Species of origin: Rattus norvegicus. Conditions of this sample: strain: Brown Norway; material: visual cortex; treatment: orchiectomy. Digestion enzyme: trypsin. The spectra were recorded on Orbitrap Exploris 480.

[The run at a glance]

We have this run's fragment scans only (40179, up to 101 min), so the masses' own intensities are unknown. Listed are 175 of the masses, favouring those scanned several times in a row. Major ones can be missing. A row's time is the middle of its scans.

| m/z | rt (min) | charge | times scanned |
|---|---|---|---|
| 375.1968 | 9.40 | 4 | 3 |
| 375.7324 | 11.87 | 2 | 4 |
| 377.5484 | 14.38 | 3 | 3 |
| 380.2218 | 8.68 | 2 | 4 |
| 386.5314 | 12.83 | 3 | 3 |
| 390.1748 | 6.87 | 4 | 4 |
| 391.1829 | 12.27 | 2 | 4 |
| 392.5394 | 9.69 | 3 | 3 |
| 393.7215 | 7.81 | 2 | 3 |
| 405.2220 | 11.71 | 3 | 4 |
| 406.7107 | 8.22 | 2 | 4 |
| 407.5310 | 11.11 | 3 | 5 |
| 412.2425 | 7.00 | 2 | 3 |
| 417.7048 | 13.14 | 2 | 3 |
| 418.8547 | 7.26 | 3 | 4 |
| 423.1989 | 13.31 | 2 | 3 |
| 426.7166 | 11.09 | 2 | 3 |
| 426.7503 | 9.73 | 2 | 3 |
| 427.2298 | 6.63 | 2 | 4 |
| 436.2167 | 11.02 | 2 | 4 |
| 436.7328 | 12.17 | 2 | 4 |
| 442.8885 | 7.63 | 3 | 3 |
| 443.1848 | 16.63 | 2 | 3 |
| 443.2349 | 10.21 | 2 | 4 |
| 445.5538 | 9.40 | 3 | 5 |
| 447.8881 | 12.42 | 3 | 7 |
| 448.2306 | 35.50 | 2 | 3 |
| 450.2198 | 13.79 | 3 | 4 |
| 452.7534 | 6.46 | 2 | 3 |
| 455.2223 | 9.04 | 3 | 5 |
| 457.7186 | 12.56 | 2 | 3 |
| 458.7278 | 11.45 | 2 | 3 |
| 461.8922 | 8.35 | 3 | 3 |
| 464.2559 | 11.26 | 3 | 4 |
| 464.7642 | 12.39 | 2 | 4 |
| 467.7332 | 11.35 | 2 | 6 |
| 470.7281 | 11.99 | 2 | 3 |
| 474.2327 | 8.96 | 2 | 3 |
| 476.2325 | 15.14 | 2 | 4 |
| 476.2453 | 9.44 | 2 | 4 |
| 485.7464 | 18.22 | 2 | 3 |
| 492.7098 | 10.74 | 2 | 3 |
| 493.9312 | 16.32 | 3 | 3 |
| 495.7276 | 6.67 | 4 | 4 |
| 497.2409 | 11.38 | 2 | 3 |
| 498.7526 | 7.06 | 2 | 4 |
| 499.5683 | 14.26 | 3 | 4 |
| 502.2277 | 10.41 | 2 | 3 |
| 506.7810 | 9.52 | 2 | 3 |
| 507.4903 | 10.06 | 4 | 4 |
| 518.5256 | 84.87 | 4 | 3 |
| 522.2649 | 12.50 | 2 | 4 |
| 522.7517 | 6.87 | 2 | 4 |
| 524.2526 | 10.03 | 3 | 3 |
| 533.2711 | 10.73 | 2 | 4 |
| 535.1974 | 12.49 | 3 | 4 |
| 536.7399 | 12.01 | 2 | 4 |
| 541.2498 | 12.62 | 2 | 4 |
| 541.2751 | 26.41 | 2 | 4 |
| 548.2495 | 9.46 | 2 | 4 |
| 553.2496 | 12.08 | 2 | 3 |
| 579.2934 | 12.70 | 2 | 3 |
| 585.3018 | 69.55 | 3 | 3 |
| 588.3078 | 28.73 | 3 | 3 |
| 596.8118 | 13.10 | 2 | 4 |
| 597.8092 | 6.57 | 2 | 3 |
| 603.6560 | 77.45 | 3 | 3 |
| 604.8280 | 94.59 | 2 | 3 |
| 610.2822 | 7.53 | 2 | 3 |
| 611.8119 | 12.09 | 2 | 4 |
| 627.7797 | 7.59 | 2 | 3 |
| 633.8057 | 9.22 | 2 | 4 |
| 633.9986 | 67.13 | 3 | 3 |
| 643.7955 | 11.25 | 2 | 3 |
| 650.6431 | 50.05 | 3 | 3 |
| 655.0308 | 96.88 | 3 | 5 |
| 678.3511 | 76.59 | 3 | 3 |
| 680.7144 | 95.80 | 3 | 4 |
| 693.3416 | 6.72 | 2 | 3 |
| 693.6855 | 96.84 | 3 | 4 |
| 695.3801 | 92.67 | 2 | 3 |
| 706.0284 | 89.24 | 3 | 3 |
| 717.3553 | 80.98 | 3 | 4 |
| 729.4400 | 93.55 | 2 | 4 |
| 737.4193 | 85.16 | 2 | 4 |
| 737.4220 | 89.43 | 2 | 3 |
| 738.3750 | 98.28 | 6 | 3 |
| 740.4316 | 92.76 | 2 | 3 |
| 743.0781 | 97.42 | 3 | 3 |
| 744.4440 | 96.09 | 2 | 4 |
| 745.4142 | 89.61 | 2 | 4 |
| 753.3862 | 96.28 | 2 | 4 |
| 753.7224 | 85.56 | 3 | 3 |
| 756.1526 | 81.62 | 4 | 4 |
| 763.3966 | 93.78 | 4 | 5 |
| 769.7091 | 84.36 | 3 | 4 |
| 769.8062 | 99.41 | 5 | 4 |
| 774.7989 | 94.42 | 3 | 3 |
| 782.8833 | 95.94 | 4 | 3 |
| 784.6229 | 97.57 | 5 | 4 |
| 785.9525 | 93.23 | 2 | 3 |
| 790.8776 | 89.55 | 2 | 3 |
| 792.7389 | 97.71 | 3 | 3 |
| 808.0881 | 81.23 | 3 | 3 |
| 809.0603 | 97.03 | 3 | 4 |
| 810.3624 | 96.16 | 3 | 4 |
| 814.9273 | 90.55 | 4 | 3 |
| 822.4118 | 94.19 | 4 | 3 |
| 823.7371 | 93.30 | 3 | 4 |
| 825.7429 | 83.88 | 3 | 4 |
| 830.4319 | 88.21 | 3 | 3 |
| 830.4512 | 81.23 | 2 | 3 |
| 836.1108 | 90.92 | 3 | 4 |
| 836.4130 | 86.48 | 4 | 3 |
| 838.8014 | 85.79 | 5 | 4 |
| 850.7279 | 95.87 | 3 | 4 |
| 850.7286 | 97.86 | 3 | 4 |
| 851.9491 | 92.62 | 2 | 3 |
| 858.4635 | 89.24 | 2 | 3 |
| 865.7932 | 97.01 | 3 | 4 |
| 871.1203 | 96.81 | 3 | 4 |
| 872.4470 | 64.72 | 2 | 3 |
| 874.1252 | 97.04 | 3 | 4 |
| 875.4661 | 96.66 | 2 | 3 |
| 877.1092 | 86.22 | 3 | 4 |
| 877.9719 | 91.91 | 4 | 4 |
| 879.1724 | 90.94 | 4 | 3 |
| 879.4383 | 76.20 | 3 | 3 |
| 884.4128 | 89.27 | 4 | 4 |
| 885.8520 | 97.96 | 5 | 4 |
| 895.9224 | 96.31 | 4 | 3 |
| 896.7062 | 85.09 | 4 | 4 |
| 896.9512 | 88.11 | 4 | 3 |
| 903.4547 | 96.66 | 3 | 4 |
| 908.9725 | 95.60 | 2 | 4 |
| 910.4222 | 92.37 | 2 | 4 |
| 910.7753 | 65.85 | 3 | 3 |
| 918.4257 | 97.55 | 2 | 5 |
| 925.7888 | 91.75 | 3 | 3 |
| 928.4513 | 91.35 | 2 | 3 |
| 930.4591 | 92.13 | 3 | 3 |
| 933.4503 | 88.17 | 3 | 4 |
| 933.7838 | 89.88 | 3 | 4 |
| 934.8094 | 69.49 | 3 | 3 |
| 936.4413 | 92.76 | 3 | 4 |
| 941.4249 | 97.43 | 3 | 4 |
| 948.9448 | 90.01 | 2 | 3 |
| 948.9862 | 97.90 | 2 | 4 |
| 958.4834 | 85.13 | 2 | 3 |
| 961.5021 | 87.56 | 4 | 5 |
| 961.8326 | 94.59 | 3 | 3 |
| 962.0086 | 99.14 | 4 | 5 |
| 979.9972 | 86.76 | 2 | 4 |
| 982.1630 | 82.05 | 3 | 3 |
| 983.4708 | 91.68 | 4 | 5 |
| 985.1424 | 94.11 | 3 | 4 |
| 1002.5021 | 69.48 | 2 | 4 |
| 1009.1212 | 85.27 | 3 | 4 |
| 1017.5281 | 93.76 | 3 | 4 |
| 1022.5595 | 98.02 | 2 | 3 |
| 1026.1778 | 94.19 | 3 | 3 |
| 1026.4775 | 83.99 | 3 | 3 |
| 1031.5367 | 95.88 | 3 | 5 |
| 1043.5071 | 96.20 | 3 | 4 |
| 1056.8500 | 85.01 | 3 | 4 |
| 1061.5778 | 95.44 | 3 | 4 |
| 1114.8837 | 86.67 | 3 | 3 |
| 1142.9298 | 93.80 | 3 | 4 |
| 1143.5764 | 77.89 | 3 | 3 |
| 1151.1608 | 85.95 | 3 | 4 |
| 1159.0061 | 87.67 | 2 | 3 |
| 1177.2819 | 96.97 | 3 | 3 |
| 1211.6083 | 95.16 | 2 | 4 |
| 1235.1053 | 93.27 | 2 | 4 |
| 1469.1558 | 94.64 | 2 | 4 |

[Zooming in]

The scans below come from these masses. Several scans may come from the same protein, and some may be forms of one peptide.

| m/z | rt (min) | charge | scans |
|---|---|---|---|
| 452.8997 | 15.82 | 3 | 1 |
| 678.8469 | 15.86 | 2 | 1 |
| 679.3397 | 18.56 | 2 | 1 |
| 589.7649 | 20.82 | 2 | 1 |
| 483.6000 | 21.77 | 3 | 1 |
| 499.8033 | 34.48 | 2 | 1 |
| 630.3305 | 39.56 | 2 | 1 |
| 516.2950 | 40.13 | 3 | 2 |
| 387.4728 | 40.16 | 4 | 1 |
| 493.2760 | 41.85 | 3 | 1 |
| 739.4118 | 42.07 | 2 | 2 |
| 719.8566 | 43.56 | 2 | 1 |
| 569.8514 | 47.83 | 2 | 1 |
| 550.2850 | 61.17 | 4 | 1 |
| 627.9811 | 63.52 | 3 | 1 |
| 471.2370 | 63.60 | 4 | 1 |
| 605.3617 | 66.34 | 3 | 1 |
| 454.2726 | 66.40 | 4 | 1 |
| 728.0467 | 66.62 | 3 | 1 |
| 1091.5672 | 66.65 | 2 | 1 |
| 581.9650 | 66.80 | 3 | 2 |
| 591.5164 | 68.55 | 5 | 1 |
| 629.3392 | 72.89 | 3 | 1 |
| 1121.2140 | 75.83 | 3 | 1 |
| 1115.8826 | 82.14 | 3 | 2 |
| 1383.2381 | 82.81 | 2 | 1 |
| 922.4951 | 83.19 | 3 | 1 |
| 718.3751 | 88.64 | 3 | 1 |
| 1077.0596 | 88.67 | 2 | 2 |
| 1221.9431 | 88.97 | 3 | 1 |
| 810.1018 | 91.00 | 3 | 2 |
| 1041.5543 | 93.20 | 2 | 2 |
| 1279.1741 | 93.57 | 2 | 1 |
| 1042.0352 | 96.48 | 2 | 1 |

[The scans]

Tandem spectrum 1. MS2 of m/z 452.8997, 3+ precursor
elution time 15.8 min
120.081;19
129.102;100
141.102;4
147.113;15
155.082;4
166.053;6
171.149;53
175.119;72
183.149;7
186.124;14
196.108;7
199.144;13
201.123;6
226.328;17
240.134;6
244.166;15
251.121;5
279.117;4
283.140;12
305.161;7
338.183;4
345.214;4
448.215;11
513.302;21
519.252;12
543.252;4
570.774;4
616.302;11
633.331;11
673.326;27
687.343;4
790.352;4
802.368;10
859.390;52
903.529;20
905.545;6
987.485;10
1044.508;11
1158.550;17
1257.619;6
Top hit: VVNGKGEGPASADR, very high, 99%
Protein: Neuronal cell adhesion molecule (Nrcam, P97686)
Identified fragments: y1 (175.119), a2 (171.149), y9 (859.390), y7 (673.326), y12 (1158.550), internal-GK (186.124), b2 (199.144), y5 (519.252), y4 (448.215), y11 (1044.508), y6 (616.302), y8 (802.368), y10 (987.485), y13 (1257.619), y5-H2O^2 (251.121), internal-GP (155.082), y12-H2O^2 (570.774)

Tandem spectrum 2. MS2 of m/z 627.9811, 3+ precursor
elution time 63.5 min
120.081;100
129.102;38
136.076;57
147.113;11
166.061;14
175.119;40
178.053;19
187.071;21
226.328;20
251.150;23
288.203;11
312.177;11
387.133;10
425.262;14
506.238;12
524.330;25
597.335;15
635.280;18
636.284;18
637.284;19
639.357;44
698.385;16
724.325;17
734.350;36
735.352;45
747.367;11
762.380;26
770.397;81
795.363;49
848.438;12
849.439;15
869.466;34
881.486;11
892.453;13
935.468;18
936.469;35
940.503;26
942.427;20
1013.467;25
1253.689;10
Top hit: IHSQEEAFAVMDVLHR, very high, 99%
Protein: Pyridoxal kinase (Pdxk, O35331)
Identified fragments: imm(F) (120.081), y6 (770.397), b7 (795.363), y5 (639.357), y1 (175.119), y7 (869.466), y8 (940.503), y4 (524.330), b9 (1013.467), b2 (251.150), b8 (942.427), b6 (724.325), y3 (425.262), y2 (312.177)

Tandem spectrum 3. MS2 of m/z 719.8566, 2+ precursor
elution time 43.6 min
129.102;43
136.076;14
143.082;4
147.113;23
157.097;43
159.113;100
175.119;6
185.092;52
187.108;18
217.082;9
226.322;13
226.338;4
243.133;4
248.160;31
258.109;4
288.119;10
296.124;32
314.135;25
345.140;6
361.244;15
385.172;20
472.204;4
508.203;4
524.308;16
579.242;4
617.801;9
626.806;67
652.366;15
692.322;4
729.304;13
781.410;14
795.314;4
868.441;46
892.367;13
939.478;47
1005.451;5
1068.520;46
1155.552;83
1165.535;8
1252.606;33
Top hit: SVPSEASEQYLTK, very high, 99%
Protein: Neuronal cell adhesion molecule (Nrcam, P97686)
Identified fragments: a2 (159.113), y10 (1155.552), y11^2 (626.806), internal-PS (185.092), y8 (939.478), y7 (868.441), y9 (1068.520), y1-H2O (129.102), internal-PS-CO (157.097), y11 (1252.606), internal-PSE-H2O (296.124), y2 (248.160), internal-PSE (314.135), y1 (147.113), internal-PSEA (385.172), b2 (187.108), y4 (524.308), y3 (361.244), y5 (652.366), y6 (781.410), imm(Y) (136.076), internal-SEA (288.119), y11-H2O^2 (617.801), internal-SE (217.082), internal-SEQ (345.140), internal-PSEAS (472.204), internal-SEQY (508.203), internal-EQ (258.109)

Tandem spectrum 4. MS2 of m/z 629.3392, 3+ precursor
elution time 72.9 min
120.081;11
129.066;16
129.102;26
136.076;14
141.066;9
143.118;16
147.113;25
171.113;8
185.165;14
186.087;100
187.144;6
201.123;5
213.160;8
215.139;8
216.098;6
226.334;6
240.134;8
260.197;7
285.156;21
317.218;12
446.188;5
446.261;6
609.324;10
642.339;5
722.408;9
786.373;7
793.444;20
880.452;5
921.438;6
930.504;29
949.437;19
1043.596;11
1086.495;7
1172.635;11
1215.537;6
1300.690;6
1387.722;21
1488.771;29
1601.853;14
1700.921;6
Top hit: GQVLTSQELHALYEGLK, very high, 99%
Protein: Pyridoxal kinase (Pdxk, O35331)
Identified fragments: b2 (186.087), y8 (930.504), y13 (1488.771), y1-H2O (129.102), y1 (147.113), y12 (1387.722), b3 (285.156), y7 (793.444), internal-GL-CO (143.118), y14 (1601.853), imm(Y) (136.076), internal-VL-CO (185.165), y3 (317.218), y10 (1172.635), y9 (1043.596), y5 (609.324), y6 (722.408), internal-GL (171.113), internal-VL (213.160), internal-LT (215.139), y2 (260.197), y15 (1700.921), y4 (446.261), internal-SQ (216.098), y11 (1300.690), internal-LT-CO (187.144), y11-NH3^2 (642.339), internal-TSQE (446.188)

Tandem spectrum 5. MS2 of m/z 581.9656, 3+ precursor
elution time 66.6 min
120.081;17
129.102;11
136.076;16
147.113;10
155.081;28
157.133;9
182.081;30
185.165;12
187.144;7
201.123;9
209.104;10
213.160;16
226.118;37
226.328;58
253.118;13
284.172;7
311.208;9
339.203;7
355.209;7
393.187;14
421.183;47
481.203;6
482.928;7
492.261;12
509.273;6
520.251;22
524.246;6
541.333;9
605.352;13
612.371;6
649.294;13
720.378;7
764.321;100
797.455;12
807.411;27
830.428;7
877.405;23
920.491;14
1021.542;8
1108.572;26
Top hit: MGPDTVVITSSDLPSPK, low, 60%
Protein: Pyridoxal kinase (Pdxk, O35331), if the peptide is right
Identified fragments: y1-H2O (129.102), y1 (147.113), y5 (541.333), y8 (830.428)

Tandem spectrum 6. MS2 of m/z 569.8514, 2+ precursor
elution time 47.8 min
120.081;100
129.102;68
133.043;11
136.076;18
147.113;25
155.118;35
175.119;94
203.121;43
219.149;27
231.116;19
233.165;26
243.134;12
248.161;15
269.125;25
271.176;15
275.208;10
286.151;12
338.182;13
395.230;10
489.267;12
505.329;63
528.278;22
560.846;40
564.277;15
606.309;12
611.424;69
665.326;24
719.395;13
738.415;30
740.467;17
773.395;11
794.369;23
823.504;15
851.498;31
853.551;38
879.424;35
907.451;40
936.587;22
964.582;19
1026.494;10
Top hit: ERLEPIILR, very high, 99%
Protein: Neuronal cell adhesion molecule (Nrcam, P97686)
Identified fragments: y1 (175.119), y5 (611.424), y8^2 (505.329), precursor-H2O^2 (560.846), y7 (853.551), b7 (851.498), b6 (738.415), b2-NH3 (269.125), a8 (936.587), b4 (528.278), b8 (964.582), y6 (740.467), y2-NH3 (271.176), a7 (823.504), b2 (286.151), internal-LE (243.134)

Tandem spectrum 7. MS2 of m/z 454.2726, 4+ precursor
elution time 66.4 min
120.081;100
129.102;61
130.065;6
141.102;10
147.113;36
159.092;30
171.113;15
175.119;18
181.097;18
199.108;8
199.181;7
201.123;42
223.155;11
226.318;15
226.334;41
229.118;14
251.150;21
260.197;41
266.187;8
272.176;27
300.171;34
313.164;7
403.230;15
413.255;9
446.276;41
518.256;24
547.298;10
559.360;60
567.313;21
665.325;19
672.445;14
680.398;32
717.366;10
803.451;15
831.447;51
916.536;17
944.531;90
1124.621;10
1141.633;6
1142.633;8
Top hit: VKHDHTLIPTILWLK, very high, 99%
Protein: Neuronal cell adhesion molecule (Nrcam, P97686)
Identified fragments: b8 (944.531), y1-H2O (129.102), y4 (559.360), b7 (831.447), y2 (260.197), y3 (446.276), y1 (147.113), imm(W) (159.092), a8 (916.536), a7 (803.451), y5 (672.445), b10-H2O (1124.621), internal-ILW (413.255), b10 (1142.633)
Further peaks fit a co-eluting peptide: HIPGAAFFDIDR/3 at m/z 453.57, with y1 (175.119), b2 (251.150), y3 (403.230), y4 (518.256), b6 (547.298), y5 (665.325)

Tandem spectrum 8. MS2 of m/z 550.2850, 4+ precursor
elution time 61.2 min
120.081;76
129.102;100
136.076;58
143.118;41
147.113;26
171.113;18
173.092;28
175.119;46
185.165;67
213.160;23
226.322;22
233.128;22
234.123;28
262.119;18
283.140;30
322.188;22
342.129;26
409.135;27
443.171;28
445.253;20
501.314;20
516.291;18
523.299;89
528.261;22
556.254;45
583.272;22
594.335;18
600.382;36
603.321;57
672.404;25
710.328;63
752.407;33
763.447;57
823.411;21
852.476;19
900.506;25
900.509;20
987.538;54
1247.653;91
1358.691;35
Top hit: THGM(+15.99)LPGLQPYSHYVLNVR, very high, 99%
Protein: Neuronal cell adhesion molecule (Nrcam, P97686)
Identified fragments: y10 (1247.653), b7 (710.328), imm(Y) (136.076), y6 (763.447), y8 (987.538), y1 (175.119), b5 (556.254), y5 (600.382), y11-NH3 (1358.691), b4 (443.171), y7 (900.506), a5 (528.261), b8 (823.411), y4 (501.314)

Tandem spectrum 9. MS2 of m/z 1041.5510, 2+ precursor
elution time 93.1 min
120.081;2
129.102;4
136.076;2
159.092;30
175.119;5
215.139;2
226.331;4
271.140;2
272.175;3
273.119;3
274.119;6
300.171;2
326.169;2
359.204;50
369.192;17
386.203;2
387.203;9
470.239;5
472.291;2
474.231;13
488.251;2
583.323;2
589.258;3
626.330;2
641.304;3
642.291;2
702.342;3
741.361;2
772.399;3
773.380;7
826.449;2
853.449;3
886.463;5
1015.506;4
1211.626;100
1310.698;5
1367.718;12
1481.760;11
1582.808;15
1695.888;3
Top hit: ISWLTNGVPVEIALDDPSR, very high, 99%
Protein: Neuronal cell adhesion molecule (Nrcam, P97686)
Identified fragments: y11 (1211.626), y3 (359.204), imm(W) (159.092), b3-H2O (369.192), y15 (1582.808), y4 (474.231), y13 (1367.718), y14 (1481.760), b3 (387.203), y7 (773.380), internal-SW (274.119), y12 (1310.698), y8 (886.463), y1 (175.119), y9 (1015.506), internal-WL-CO (272.175), b7 (772.399), y6 (702.342), b8-H2O (853.449), internal-TNG (273.119), y5 (589.258), y16 (1695.888), internal-LT (215.139), internal-NGV (271.140), internal-PVE (326.169), internal-LTNG (386.203), internal-SWLT (488.251), b5-H2O (583.323), internal-WL (300.171)

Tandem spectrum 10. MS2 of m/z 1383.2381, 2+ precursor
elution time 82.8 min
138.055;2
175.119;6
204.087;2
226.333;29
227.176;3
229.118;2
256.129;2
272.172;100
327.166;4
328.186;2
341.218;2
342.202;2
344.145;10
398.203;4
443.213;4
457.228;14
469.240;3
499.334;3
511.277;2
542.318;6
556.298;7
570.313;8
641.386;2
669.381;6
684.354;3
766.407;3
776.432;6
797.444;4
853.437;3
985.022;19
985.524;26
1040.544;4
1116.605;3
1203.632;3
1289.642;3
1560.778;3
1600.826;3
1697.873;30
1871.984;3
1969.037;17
Top hit: LLDDLVQPPTITQQSPKDYIIDPR, very high, 99%
Protein: Neuronal cell adhesion molecule (Nrcam, P97686)
Identified fragments: y2 (272.172), y17^2 M+1 (985.524), y17^2 (985.022), y17 (1969.037), b4 (457.228), internal-LDD (344.145), b5 (570.313), b6 (669.381), a5 (542.318), y6 (776.432), y1 (175.119), internal-DDLV (443.213), y18-NH3^2 (1040.544), b7 (797.444), y9 (1116.605), y16 (1871.984), b2 (227.176), y10 (1203.632), internal-LD (229.118), b3 (342.202), internal-LVQ (341.218), internal-DLV (328.186), a6 (641.386)

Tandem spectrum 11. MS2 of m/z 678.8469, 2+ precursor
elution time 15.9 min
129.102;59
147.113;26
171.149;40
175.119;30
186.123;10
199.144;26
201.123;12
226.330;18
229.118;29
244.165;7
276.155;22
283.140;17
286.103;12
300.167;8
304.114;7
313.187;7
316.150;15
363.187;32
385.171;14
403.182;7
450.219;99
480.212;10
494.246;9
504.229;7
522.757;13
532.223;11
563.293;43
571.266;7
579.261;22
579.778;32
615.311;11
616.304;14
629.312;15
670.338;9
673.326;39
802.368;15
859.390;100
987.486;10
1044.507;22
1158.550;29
Same neutral mass as scan 1, at another charge and at about the same time. Shared peaks include that scan's y1, y6, y7, y8, y9, y10, y11 and y12.
Top hit: VVNGKGEGPASADR, very high, 99%
Protein: Neuronal cell adhesion molecule (Nrcam, P97686)
Identified fragments: y9 (859.390), a2 (171.149), y7 (673.326), y12^2 (579.778), y1 (175.119), y12 (1158.550), b2 (199.144), y11 (1044.507), y13^2 (629.312), y8 (802.368), y6 (616.304), y11^2 (522.757), internal-GK (186.123), y10 (987.486), y10^2 (494.246), precursor-NH3^2 (670.338), internal-NGK (300.167), b3 (313.187), y12-NH3^2 (571.266)

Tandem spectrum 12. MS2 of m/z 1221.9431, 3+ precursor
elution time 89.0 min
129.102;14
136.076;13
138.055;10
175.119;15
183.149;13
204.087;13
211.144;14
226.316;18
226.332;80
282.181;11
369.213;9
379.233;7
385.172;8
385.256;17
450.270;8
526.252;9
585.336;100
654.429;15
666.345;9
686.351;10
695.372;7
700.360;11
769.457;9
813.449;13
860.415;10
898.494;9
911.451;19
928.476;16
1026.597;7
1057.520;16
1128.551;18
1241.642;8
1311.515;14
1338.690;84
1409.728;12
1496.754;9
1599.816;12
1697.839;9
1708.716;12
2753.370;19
Top hit: SEPAPLASSAPPAGSLYSSPVNSSAPLAEDIDPELAR, high, 90%
Protein: Hepatocyte growth factor-regulated tyrosine kinase substrate (Hgs, Q9JJ50)
Identified fragments: y5 (585.336), y12 (1338.690), y27 (2753.370), b10 (911.451), y10 (1128.551), y8 (928.476), y9 (1057.520), y1 (175.119), internal-PL (211.144), y7 (813.449), internal-PL-CO (183.149), imm(Y) (136.076), y13 (1409.728), internal-APL (282.181), y6 (700.360), internal-PLAS (369.213), y14 (1496.754), b7 (666.345), y16 (1697.839), internal-PLAED (526.252), b4 (385.172), y11 (1241.642), internal-PAPLA (450.270), internal-PAPL (379.233)
Further peaks fit a co-eluting peptide: SMDFEEAERSEPTQALELTEDDIKEDGIVPLR/3 at m/z 1221.58, with y3 (385.256), y6 (654.429), y7 (769.457), y8 (898.494), y9 (1026.597), b11 (1311.515), y14 (1599.816), b15 (1708.716)

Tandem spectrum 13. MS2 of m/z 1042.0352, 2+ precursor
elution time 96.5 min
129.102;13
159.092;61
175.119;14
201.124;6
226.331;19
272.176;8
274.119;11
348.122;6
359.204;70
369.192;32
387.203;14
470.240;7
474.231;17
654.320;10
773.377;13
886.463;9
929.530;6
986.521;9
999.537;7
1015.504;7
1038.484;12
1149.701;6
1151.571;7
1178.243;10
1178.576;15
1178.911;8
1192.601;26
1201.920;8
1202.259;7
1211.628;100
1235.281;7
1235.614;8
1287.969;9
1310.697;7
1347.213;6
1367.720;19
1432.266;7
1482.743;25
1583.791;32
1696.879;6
Relative to scan 9, the neutral mass is about 0.97 Da heavier. Recurring here: scan 9's b3, y1, y3, y4, y8, y9, y11 and y13. Shifted by that mass: scan 9's b7 to 773.377, y14 to 1482.743, y15 to 1583.791, y16 to 1696.879.
Top hit: ISWLTN(+0.98)GVPVEIALDDPSR, very high, 99%
Protein: Neuronal cell adhesion molecule (Nrcam, P97686)
Identified fragments: y11 (1211.628), y3 (359.204), imm(W) (159.092), b3-H2O (369.192), y15 (1583.791), y14 (1482.743), y13 (1367.720), y4 (474.231), b3 (387.203), y1 (175.119), b7 (773.377), internal-SW (274.119), y8 (886.463), b12 (1310.697), y9 (1015.504), y16 (1696.879), b2 (201.124)

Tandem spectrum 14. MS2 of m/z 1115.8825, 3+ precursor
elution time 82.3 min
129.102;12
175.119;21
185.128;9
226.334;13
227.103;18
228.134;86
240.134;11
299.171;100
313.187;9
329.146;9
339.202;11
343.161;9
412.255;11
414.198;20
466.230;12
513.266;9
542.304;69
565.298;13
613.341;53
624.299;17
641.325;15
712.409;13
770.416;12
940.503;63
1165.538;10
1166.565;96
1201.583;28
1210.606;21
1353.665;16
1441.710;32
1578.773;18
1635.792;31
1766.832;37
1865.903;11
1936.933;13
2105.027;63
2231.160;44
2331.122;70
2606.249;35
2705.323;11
Top hit: VQALNDVGFAPEPAAVMGHSGEDLPMVAPGNVR, very high, 99%
Protein: Neuronal cell adhesion molecule (Nrcam, P97686)
Identified fragments: b3 (299.171), b2 (228.134), y23 (2331.122), y5 (542.304), y21 (2105.027), y9 (940.503), y6 (613.341), y17 (1766.832), y26 (2606.249), y14 (1441.710), y16 (1635.792), y24^2 (1201.583), y1 (175.119), internal-ALND (414.198), y15 (1578.773), internal-PE (227.103), b6-NH3 (624.299), b6 (641.325), y19 (1936.933), y7 (712.409), internal-PEPAAV (565.298), internal-PEPAA (466.230), b4 (412.255), internal-PAAV (339.202), internal-PAA (240.134), y18 (1865.903), y27 (2705.323), internal-LND (343.161), internal-NDV (329.146), internal-AL (185.128), internal-QAL (313.187)

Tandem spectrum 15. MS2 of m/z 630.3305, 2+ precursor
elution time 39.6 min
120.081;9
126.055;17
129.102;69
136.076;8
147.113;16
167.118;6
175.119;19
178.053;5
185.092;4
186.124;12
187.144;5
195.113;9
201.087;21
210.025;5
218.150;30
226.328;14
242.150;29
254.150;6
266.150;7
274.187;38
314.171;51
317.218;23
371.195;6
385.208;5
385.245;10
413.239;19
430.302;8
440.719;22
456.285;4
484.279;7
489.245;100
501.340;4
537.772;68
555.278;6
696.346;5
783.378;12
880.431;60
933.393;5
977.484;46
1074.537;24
Top hit: GKPPPSFSWTR, very high, 99%
Protein: Neuronal cell adhesion molecule (Nrcam, P97686)
Identified fragments: y8^2 (489.245), y9^2 (537.772), y7 (880.431), y8 (977.484), y9 (1074.537), y7^2 (440.719), y1 (175.119), b2 (186.124), y6 (783.378), imm(F) (120.081), internal-PP (195.113), b3-NH3 (266.150), internal-PP-CO (167.118), y5 (696.346), internal-PS (185.092)

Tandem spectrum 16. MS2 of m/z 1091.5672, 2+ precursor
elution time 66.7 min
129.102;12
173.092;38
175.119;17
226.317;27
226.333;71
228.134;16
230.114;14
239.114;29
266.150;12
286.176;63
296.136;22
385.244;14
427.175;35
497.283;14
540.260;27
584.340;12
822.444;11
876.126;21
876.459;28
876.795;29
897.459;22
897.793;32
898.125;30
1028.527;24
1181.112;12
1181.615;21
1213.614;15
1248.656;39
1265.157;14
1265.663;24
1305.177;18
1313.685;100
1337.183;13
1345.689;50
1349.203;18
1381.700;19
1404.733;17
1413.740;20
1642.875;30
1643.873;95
Relative to scan 8, this peptide measures about 15.99 Da lighter. Shared peaks include that scan's y1. Shifted by that mass: that scan's b4 to 427.175, b5 to 540.260.
Top hit: THGMLPGLQPYSHYVLNVR, high, 90%
Protein: Neuronal cell adhesion molecule (Nrcam, P97686)
Identified fragments: b4 (427.175), y14 (1642.875), b2 (239.114), b5 (540.260), b3 (296.136), y1 (175.119)

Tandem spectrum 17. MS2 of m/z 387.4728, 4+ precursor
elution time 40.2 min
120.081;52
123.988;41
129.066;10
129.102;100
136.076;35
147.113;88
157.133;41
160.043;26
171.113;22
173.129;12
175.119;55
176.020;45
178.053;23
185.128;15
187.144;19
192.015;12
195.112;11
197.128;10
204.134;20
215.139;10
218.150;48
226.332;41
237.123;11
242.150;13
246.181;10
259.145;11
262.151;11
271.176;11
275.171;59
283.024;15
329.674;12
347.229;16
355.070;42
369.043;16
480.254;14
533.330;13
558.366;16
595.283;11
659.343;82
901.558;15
Top hit: NALGAVHHTISVTVK, high, 90%
Protein: Neuronal cell adhesion molecule (Nrcam, P97686)
Identified fragments: y1-H2O (129.102), y1 (147.113), y3 (347.229), y5 (533.330), a3 (271.176), y2 (246.181), y4-NH3^2 (215.139)

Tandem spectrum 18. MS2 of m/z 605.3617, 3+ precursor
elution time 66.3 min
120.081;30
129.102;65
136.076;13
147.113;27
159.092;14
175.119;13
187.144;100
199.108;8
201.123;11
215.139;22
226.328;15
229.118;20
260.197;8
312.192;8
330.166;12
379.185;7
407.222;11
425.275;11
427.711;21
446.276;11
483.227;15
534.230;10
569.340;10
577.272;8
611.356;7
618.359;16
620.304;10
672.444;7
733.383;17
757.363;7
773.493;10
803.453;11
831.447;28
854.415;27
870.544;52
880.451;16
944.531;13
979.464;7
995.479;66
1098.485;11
Same neutral mass as scan 7, in a different charge state and at about the same time. The peaks in common include scan 7's b7, b8, y1, y2, y3 and y5.
Top hit: VKHDHTLIPTILWLK, very high, 99%
Protein: Neuronal cell adhesion molecule (Nrcam, P97686)
Identified fragments: y1-H2O (129.102), y7 (870.544), b7 (831.447), y1 (147.113), imm(W) (159.092), b8 (944.531), b7-H2O^2 (407.222), y3 (446.276), a7 (803.453), internal-TLIP (425.275), y6 (773.493), y2 (260.197), internal-IPT (312.192), internal-PTILW (611.356), y5 (672.444)
Further peaks fit a co-eluting peptide: TIDFDSLSVGR/2 at m/z 605.31, with y1 (175.119), b2 (215.139), b3 (330.166), y6 (618.359), y7 (733.383), y8 (880.451), y9 (995.479)

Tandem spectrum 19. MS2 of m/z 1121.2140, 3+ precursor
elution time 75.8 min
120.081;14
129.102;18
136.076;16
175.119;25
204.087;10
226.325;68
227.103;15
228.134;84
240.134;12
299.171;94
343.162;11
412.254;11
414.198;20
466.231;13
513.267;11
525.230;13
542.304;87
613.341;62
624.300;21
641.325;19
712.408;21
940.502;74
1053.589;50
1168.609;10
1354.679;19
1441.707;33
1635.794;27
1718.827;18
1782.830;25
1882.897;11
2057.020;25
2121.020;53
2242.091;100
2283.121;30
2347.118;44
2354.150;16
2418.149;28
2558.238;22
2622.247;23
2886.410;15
Relative to scan 14, the neutral mass is about 15.99 Da heavier. Recurring here: scan 14's b6, y1, y5, y6, y7, y9, y14 and y16. Moved by the same mass: scan 14's y17 to 1782.830, y21 to 2121.020, y23 to 2347.118, y26 to 2622.247.
Top hit: VQALNDVGFAPEPAAVM(+15.99)GHSGEDLPMVAPGNVR, very high, 99%
Protein: Neuronal cell adhesion molecule (Nrcam, P97686)
Identified fragments: b3 (299.171), y5 (542.304), b2 (228.134), y9 (940.502), y6 (613.341), y21 (2121.020), y10 (1053.589), y23 (2347.118), y14 (1441.707), y23-CH4SO (2283.121), y24 (2418.149), y16 (1635.794), y21-CH4SO (2057.020), y1 (175.119), y17 (1782.830), y26 (2622.247), y26-CH4SO (2558.238), y7 (712.408), b6-NH3 (624.300), internal-ALND (414.198), y13 (1354.679), b6 (641.325), y17-CH4SO (1718.827), y24-CH4SO (2354.150), internal-PE (227.103), imm(F) (120.081), internal-PEPAA (466.231), internal-PAA (240.134), b4 (412.254), internal-LND (343.162), y11 (1168.609)

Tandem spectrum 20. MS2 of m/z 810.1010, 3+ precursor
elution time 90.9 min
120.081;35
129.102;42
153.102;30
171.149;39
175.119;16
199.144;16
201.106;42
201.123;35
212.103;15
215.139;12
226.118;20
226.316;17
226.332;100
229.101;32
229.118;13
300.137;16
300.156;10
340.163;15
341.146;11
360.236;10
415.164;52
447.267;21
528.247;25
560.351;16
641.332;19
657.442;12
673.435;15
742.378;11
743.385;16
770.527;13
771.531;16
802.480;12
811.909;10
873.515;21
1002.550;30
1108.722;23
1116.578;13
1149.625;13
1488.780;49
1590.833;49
Top hit: VVPMADIITPNQFEAELLSGRK, high, 90%
Protein: Pyridoxal kinase (Pdxk, O35331)
Identified fragments: internal-PMAD (415.164), y13 (1488.780), y1-H2O (129.102), a2 (171.149), imm(F) (120.081), y9 (1002.550), internal-PMADI (528.247), y8 (873.515), y4 (447.267), internal-PMADII (641.332), internal-PMA (300.137), b2 (199.144), y5 (560.351), internal-PNQ (340.163), y6 (673.435), y10 (1149.625), y7 (802.480), y3 (360.236), internal-ADI (300.156)

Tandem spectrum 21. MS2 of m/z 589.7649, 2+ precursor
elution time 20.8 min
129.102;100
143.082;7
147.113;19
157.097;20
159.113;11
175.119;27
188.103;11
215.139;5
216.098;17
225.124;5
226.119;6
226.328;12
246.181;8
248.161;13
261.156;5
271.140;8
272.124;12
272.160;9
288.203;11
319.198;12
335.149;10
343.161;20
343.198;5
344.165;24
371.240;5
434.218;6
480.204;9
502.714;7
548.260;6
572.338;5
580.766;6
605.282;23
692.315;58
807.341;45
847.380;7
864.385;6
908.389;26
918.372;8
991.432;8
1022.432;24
Top hit: GVNTDSGNVC(+57.02)R, very high, 99%
Protein: Xaa-Pro dipeptidase (Pepd, Q5I0D7)
Identified fragments: a2 (129.102), y6 (692.315), y7 (807.341), y1 (175.119), y8 (908.389), y9 (1022.432), y5 (605.282), b2 (157.097), internal-NT (216.098), internal-NT-CO (188.103), y2 (335.149), b3 (271.140), y9-H2O^2 (502.714), y4 (548.260), y3 (434.218)

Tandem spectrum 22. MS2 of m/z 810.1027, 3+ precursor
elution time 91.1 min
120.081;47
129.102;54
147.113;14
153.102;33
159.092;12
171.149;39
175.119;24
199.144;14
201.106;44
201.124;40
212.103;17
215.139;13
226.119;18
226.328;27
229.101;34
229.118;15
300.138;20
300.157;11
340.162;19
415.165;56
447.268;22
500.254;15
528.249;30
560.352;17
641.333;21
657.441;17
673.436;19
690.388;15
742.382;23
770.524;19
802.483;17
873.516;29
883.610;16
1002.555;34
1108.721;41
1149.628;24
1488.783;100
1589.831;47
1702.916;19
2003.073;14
The same precursor as scan 20 and at about the same time. Recurring here: scan 20's y4, y5, y6, y7, y8, y9, y10 and y13.
Top hit: VVPMADIITPNQFEAELLSGRK, very high, 99%
Protein: Pyridoxal kinase (Pdxk, O35331)
Identified fragments: y13 (1488.783), internal-PMAD (415.165), y1-H2O (129.102), y14 (1589.831), imm(F) (120.081), internal-PM-CO (201.106), internal-LS (201.124), a2 (171.149), y9 (1002.555), internal-PM (229.101), internal-PMADI (528.249), y8 (873.516), y10 (1149.628), y4 (447.268), internal-PMADII (641.333), internal-PMA (300.138), y6 (673.436), internal-PNQ (340.162), y15 (1702.916), y5 (560.352), y7 (802.483), internal-PN (212.103), internal-DI (229.118), y1 (147.113), b2 (199.144), internal-IT (215.139), internal-ADI (300.157)

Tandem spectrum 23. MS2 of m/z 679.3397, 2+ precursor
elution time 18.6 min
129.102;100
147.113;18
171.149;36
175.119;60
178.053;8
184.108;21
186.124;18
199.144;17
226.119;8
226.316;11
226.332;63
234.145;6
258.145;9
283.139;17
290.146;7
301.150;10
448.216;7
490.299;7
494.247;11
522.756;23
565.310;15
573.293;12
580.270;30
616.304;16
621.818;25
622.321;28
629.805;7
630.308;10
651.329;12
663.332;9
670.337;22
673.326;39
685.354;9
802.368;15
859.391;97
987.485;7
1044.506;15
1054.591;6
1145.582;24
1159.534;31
Against scan 11, this peptide measures about 0.99 Da heavier. Recurring here: that scan's y6, y7, y8, y9, y10, y10^2, y11 and y11^2. Shifted by that mass, divided by the ion's charge: scan 11's y12 to 1159.534, y12^2 to 580.270, y13^2 to 629.805.
Top hit: VVN(+0.98)GKGEGPASADR, very high, 99%
Protein: Neuronal cell adhesion molecule (Nrcam, P97686)
Identified fragments: y9 (859.391), y1 (175.119), y7 (673.326), a2 (171.149), y12 (1159.534), y12^2 (580.270), y11^2 (522.756), precursor-H2O^2 (670.337), internal-GK (186.124), b2 (199.144), y6 (616.304), y8 (802.368), y11 (1044.506), y10^2 (494.247), internal-N(+0.98)GK (301.150), y13^2 M+1 (630.308), b7 (685.354), internal-GPA (226.119), y13^2 (629.805), y2 (290.146), y10 (987.485), y4 (448.216)

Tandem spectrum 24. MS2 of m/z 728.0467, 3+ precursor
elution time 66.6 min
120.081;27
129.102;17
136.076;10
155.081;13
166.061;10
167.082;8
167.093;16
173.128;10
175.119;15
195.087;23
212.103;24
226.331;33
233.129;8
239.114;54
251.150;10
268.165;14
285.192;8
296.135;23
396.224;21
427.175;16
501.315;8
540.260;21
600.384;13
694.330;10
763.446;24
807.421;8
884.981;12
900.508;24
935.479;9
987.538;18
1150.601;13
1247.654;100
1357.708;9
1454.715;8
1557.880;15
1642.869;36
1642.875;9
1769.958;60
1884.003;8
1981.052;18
The same neutral mass as scan 16, at another charge and at about the same time. Recurring here: that scan's b2, b3, b4, b5, y1 and y14.
Top hit: THGMLPGLQPYSHYVLNVR, very high, 99%
Protein: Neuronal cell adhesion molecule (Nrcam, P97686)
Identified fragments: y10 (1247.654), b2 (239.114), y14 (1642.869), y6 (763.446), y7 (900.508), internal-HG (195.087), b3 (296.135), internal-PGLQ (396.224), b5 (540.260), y8 (987.538), b4 (427.175), internal-HG-CO (167.093), y1 (175.119), internal-LPG (268.165), y9 (1150.601), internal-PG (155.081), y5 (600.384), b7 (694.330), imm(Y) (136.076), b9 (935.479), y11-H2O (1357.708), b8 (807.421), y4 (501.315)

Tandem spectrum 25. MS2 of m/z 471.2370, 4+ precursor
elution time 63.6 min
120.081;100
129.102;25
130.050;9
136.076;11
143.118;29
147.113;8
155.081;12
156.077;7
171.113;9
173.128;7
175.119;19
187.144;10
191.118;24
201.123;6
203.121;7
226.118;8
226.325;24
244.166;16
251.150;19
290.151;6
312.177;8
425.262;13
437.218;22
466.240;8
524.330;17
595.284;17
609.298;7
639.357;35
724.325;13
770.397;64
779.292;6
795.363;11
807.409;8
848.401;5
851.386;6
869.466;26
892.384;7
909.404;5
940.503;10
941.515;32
Same neutral mass as scan 2, at another charge and at about the same time. The peaks in common include scan 2's y1, y2, y3, y4, y5, y6, y7 and y8.
Top hit: IHSQEEAFAVMDVLHR, very high, 99%
Protein: Pyridoxal kinase (Pdxk, O35331)
Identified fragments: imm(F) (120.081), y6 (770.397), y5 (639.357), internal-AV-CO (143.118), y7 (869.466), y1 (175.119), b2 (251.150), y4 (524.330), b5 (595.284), y3 (425.262), b6 (724.325), b7 (795.363), y8 (940.503), internal-AV (171.113), y2 (312.177), b4 (466.240), internal-AFA (290.151)

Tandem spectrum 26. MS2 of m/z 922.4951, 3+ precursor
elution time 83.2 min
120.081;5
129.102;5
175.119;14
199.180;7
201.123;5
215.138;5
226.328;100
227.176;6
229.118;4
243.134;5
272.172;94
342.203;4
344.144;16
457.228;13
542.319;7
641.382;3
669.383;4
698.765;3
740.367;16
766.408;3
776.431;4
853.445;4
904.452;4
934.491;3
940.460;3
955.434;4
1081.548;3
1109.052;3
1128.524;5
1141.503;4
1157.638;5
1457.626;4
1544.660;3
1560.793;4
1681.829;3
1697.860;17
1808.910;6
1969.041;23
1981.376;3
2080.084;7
The same neutral mass as scan 10, in a different charge state and at about the same time. The peaks in common include scan 10's b2, b3, b4, b6, y1, y2, y6 and y17.
Top hit: LLDDLVQPPTITQQSPKDYIIDPR, high, 90%
Protein: Neuronal cell adhesion molecule (Nrcam, P97686)
Identified fragments: y2 (272.172), y17 (1969.041), internal-LDD (344.144), y1 (175.119), b4 (457.228), a2 (199.180), y18-NH3 (2080.084), b2 (227.176), internal-LD-CO (201.123), internal-TI (215.138), b6 (669.383), b3 (342.203), internal-LD (229.118), y13 (1560.793), y6 (776.431)

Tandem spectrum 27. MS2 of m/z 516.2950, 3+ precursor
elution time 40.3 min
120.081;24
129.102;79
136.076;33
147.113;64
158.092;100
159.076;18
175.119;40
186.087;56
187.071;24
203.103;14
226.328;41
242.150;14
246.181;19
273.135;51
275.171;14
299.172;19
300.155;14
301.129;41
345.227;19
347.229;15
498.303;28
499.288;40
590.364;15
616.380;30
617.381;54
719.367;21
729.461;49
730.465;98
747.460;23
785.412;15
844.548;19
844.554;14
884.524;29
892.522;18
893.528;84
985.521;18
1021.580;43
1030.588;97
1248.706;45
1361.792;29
The same neutral mass as scan 17, at another charge and at about the same time. The peaks in common include scan 17's y1, y2 and y3.
Top hit: NALGAVHHTISVTVK, very high, 99%
Protein: Neuronal cell adhesion molecule (Nrcam, P97686)
Identified fragments: a2 (158.092), y1-H2O (129.102), y1 (147.113), b2 (186.087), y12 (1248.706), y9 (1021.580), y13 (1361.792), y8 (884.524), y7 (747.460), b3 (299.172), y2 (246.181), y3 (347.229), internal-ALG (242.150)

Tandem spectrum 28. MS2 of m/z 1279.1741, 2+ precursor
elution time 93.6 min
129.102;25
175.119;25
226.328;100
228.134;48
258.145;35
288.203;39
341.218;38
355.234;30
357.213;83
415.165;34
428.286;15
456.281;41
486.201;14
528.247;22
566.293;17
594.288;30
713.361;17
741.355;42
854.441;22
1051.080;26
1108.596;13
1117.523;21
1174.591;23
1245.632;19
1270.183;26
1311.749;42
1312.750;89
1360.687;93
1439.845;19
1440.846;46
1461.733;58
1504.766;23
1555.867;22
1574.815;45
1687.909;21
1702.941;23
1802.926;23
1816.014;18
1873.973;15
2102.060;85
Top hit: EKVVPMADIITPNQFEAELLSGR, high, 85%
Protein: Pyridoxal kinase (Pdxk, O35331)
Identified fragments: y12 (1360.687), y19 (2102.060), b3 (357.213), y13 (1461.733), y14 (1574.815), b4 (456.281), b2 (258.145), internal-PMAD (415.165), y1 (175.119), y16 (1802.926), internal-PMADI (528.247), y15 (1687.909), y11-H2O (1245.632), a4 (428.286), y17 (1873.973)

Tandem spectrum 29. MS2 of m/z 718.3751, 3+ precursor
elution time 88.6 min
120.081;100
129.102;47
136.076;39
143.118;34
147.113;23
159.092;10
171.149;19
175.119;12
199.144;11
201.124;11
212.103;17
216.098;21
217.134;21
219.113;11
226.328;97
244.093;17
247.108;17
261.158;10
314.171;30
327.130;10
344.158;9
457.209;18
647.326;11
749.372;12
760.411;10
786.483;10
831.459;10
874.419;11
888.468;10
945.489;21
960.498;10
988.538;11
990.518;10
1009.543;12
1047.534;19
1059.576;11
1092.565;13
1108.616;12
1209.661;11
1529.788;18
Top hit: VVDVPNPPFDLELTNQLDK, high, 90%
Protein: a variant or close relative of Neuronal cell adhesion molecule (Nrcam, P97686)
Identified fragments: imm(F) (120.081), y1-H2O (129.102), b3 (314.171), y1 (147.113), a2 (171.149), internal-PPFD (457.209), y13 (1529.788), b2 (199.144), y7 (831.459), y8 (960.498), internal-TNQ (344.158)

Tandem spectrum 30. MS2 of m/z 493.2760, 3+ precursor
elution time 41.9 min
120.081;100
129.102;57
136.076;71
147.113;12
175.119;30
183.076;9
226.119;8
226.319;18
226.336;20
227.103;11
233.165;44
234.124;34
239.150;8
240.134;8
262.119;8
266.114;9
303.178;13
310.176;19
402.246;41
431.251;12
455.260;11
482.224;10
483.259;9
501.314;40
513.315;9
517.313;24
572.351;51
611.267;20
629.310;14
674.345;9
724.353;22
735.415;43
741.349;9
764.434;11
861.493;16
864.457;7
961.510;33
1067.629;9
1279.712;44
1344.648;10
Top hit: FIKQPEYAVVQR, very high, 99%
Protein: a variant or close relative of Neuronal cell adhesion molecule (Nrcam, P97686)
Identified fragments: imm(F) (120.081), imm(Y) (136.076), y5 (572.351), a2 (233.165), y6 (735.415), y3 (402.246), y4 (501.314), y8 (961.510), y1 (175.119), b4 (517.313), y2 (303.178), internal-PE (227.103), internal-KQPE (483.259), internal-QP (226.119), y7 (864.457)

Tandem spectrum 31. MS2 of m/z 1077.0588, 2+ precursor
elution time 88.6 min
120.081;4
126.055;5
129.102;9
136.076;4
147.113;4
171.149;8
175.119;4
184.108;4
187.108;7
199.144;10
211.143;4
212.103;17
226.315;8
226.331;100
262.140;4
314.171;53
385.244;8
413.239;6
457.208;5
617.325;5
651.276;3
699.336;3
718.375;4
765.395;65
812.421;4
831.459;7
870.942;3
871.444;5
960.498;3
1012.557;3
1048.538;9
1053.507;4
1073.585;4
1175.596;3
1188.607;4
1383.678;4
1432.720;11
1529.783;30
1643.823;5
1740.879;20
The same neutral mass as scan 29, in a different charge state and at about the same time. Shared peaks include scan 29's b2, b3, y1, y7, y8 and y13.
Top hit: VVDVPNPPFDLELTNQLDK, very high, 99%
Protein: a variant or close relative of Neuronal cell adhesion molecule (Nrcam, P97686)
Identified fragments: y13^2 (765.395), b3 (314.171), y13 (1529.783), y15 (1740.879), internal-PN (212.103), y12 (1432.720), b2 (199.144), y1-H2O (129.102), a4 (385.244), a2 (171.149), y7 (831.459), b4 (413.239), internal-PPFD (457.208), y15^2 M+1 (871.444), y14 (1643.823), y5 (617.325), y9 (1073.585), imm(F) (120.081), y10 (1188.607), y6 (718.375), y1 (147.113), internal-PN-CO (184.108), y2 (262.140), y8 (960.498), y15^2 (870.942), internal-PPFDLE (699.336)

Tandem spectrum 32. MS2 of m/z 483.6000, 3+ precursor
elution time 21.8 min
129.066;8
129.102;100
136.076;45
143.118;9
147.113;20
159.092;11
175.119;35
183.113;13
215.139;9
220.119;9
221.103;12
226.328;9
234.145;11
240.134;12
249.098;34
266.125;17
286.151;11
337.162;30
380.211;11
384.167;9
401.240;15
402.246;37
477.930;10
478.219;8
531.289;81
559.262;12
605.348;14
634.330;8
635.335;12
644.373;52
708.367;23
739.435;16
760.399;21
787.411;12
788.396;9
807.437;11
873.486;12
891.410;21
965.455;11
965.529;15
Top hit: QKKQEYLEVQR, very high, 99%
Protein: Hepatocyte growth factor-regulated tyrosine kinase substrate (Hgs, Q9JJ50)
Identified fragments: y4 (531.289), y5 (644.373), imm(Y) (136.076), y3 (402.246), y1 (175.119), b6-H2O (787.411), b2-NH3 (240.134), y2-NH3 (286.151), y6 (807.437), b6-NH3 (788.396)

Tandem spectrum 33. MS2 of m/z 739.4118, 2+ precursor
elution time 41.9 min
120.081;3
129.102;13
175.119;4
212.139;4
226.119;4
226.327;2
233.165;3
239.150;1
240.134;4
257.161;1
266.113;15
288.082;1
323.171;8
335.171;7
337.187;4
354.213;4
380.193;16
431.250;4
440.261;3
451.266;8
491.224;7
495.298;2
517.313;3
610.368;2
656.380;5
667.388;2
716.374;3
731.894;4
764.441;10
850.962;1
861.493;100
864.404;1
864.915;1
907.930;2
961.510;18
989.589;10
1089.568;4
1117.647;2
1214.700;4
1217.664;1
The same neutral mass as scan 30, at another charge and at about the same time. Shared peaks include scan 30's b4, y1 and y8.
Top hit: FIKQPEYAVVQR, high, 90%
Protein: a variant or close relative of Neuronal cell adhesion molecule (Nrcam, P97686)
Identified fragments: y8 (961.510), y1 (175.119), y9 (1089.568), b4 (517.313), a2 (233.165), imm(F) (120.081), y10 (1217.664)

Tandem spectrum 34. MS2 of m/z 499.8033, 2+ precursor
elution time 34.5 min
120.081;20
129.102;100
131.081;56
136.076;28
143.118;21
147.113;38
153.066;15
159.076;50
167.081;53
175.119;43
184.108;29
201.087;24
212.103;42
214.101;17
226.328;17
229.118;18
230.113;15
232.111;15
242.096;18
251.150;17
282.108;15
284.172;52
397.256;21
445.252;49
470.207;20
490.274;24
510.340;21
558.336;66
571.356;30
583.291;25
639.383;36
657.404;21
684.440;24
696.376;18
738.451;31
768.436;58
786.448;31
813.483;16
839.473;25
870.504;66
Top hit: KGELSIVPR, high, 90%
Protein: Lysine--tRNA ligase (Kars1, Q5XIM7)
Identified fragments: y8 (870.504), y1 (175.119), y5 (571.356), y6 (684.440), y7 (813.483)
Further peaks fit a co-eluting peptide: QMVEILHK/2 at m/z 499.28, with y1 (147.113), y2 (284.172), y3 (397.256), y4 (510.340), y5 (639.383), y6 (738.451)

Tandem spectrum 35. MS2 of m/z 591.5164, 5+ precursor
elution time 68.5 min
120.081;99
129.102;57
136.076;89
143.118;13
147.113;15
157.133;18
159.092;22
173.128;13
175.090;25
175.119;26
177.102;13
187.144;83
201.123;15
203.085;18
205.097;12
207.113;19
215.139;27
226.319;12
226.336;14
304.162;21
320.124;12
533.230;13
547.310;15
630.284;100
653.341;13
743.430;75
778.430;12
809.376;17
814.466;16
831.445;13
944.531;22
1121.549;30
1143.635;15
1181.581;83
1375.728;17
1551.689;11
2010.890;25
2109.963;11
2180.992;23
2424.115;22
Top hit: VKHDHTLIPTILWLKDNGELPNDER, high, 90%
Protein: Neuronal cell adhesion molecule (Nrcam, P97686)
Identified fragments: y5 (630.284), y1 (175.119), b8 (944.531), imm(W) (159.092), y2 (304.162), y4 (533.230), b7 (831.445)

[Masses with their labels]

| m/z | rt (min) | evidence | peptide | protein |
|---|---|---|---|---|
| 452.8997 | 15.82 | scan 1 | VVNGKGEGPASADR | Nrcam |
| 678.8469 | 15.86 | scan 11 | VVNGKGEGPASADR | Nrcam |
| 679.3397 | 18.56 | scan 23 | VVN(+0.98)GKGEGPASADR | Nrcam |
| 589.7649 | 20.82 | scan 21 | GVNTDSGNVC(+57.02)R | Pepd |
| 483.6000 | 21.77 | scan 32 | QKKQEYLEVQR | Hgs |
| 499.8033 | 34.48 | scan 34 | KGELSIVPR | Kars1 |
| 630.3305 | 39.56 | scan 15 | GKPPPSFSWTR | Nrcam |
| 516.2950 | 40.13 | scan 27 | NALGAVHHTISVTVK | Nrcam |
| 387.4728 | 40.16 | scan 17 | NALGAVHHTISVTVK | Nrcam |
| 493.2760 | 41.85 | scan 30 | FIKQPEYAVVQR | a variant or close relative of Nrcam |
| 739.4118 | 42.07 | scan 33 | FIKQPEYAVVQR | a variant or close relative of Nrcam |
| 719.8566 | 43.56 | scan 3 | SVPSEASEQYLTK | Nrcam |
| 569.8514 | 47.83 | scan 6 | ERLEPIILR | Nrcam |
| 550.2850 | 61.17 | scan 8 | THGM(+15.99)LPGLQPYSHYVLNVR | Nrcam |
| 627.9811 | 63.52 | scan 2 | IHSQEEAFAVMDVLHR | Pdxk |
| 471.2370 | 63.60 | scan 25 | IHSQEEAFAVMDVLHR | Pdxk |
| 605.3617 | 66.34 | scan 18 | VKHDHTLIPTILWLK | Nrcam |
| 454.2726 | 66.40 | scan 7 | VKHDHTLIPTILWLK | Nrcam |
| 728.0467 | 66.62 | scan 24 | THGMLPGLQPYSHYVLNVR | Nrcam |
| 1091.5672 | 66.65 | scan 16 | THGMLPGLQPYSHYVLNVR | Nrcam |
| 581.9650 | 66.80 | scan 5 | MGPDTVVITSSDLPSPK (uncertain) | Pdxk, if the peptide is right |
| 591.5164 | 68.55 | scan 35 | VKHDHTLIPTILWLKDNGELPNDER | Nrcam |
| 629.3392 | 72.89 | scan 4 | GQVLTSQELHALYEGLK | Pdxk |
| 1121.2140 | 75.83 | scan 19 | VQALNDVGFAPEPAAVM(+15.99)GHSGEDLPMVAPGNVR | Nrcam |
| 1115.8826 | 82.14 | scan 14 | VQALNDVGFAPEPAAVMGHSGEDLPMVAPGNVR | Nrcam |
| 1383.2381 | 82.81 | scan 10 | LLDDLVQPPTITQQSPKDYIIDPR | Nrcam |
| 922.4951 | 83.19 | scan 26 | LLDDLVQPPTITQQSPKDYIIDPR | Nrcam |
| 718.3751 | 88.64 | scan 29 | VVDVPNPPFDLELTNQLDK | a variant or close relative of Nrcam |
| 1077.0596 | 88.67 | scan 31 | VVDVPNPPFDLELTNQLDK | a variant or close relative of Nrcam |
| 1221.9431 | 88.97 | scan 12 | SEPAPLASSAPPAGSLYSSPVNSSAPLAEDIDPELAR | Hgs |
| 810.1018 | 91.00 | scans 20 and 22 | VVPMADIITPNQFEAELLSGRK | Pdxk |
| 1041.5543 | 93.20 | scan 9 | ISWLTNGVPVEIALDDPSR | Nrcam |
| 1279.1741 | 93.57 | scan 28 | EKVVPMADIITPNQFEAELLSGR | Pdxk |
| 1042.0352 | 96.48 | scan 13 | ISWLTN(+0.98)GVPVEIALDDPSR | Nrcam |

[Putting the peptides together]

- Scans 1, 3, 6, 7, 8, 9, 10, 11, 13, 14, 15, 16, 17, 18, 19, 23, 24, 26, 27, 29, 30, 31, 33 and 35: 13 peptides of Neuronal cell adhesion molecule (Nrcam, P97686) or of its close relatives.
- Scans 2, 4, 20, 22, 25 and 28: 4 peptides of Pyridoxal kinase (Pdxk, O35331). These scans cover residues 54-70 and 138-177 of its 312 residues. Scan 5 may belong here too.
- Scans 12 and 32: 2 peptides of Hepatocyte growth factor-regulated tyrosine kinase substrate (Hgs, Q9JJ50). These scans cover residues 292-328 and 518-528 of its 776 residues.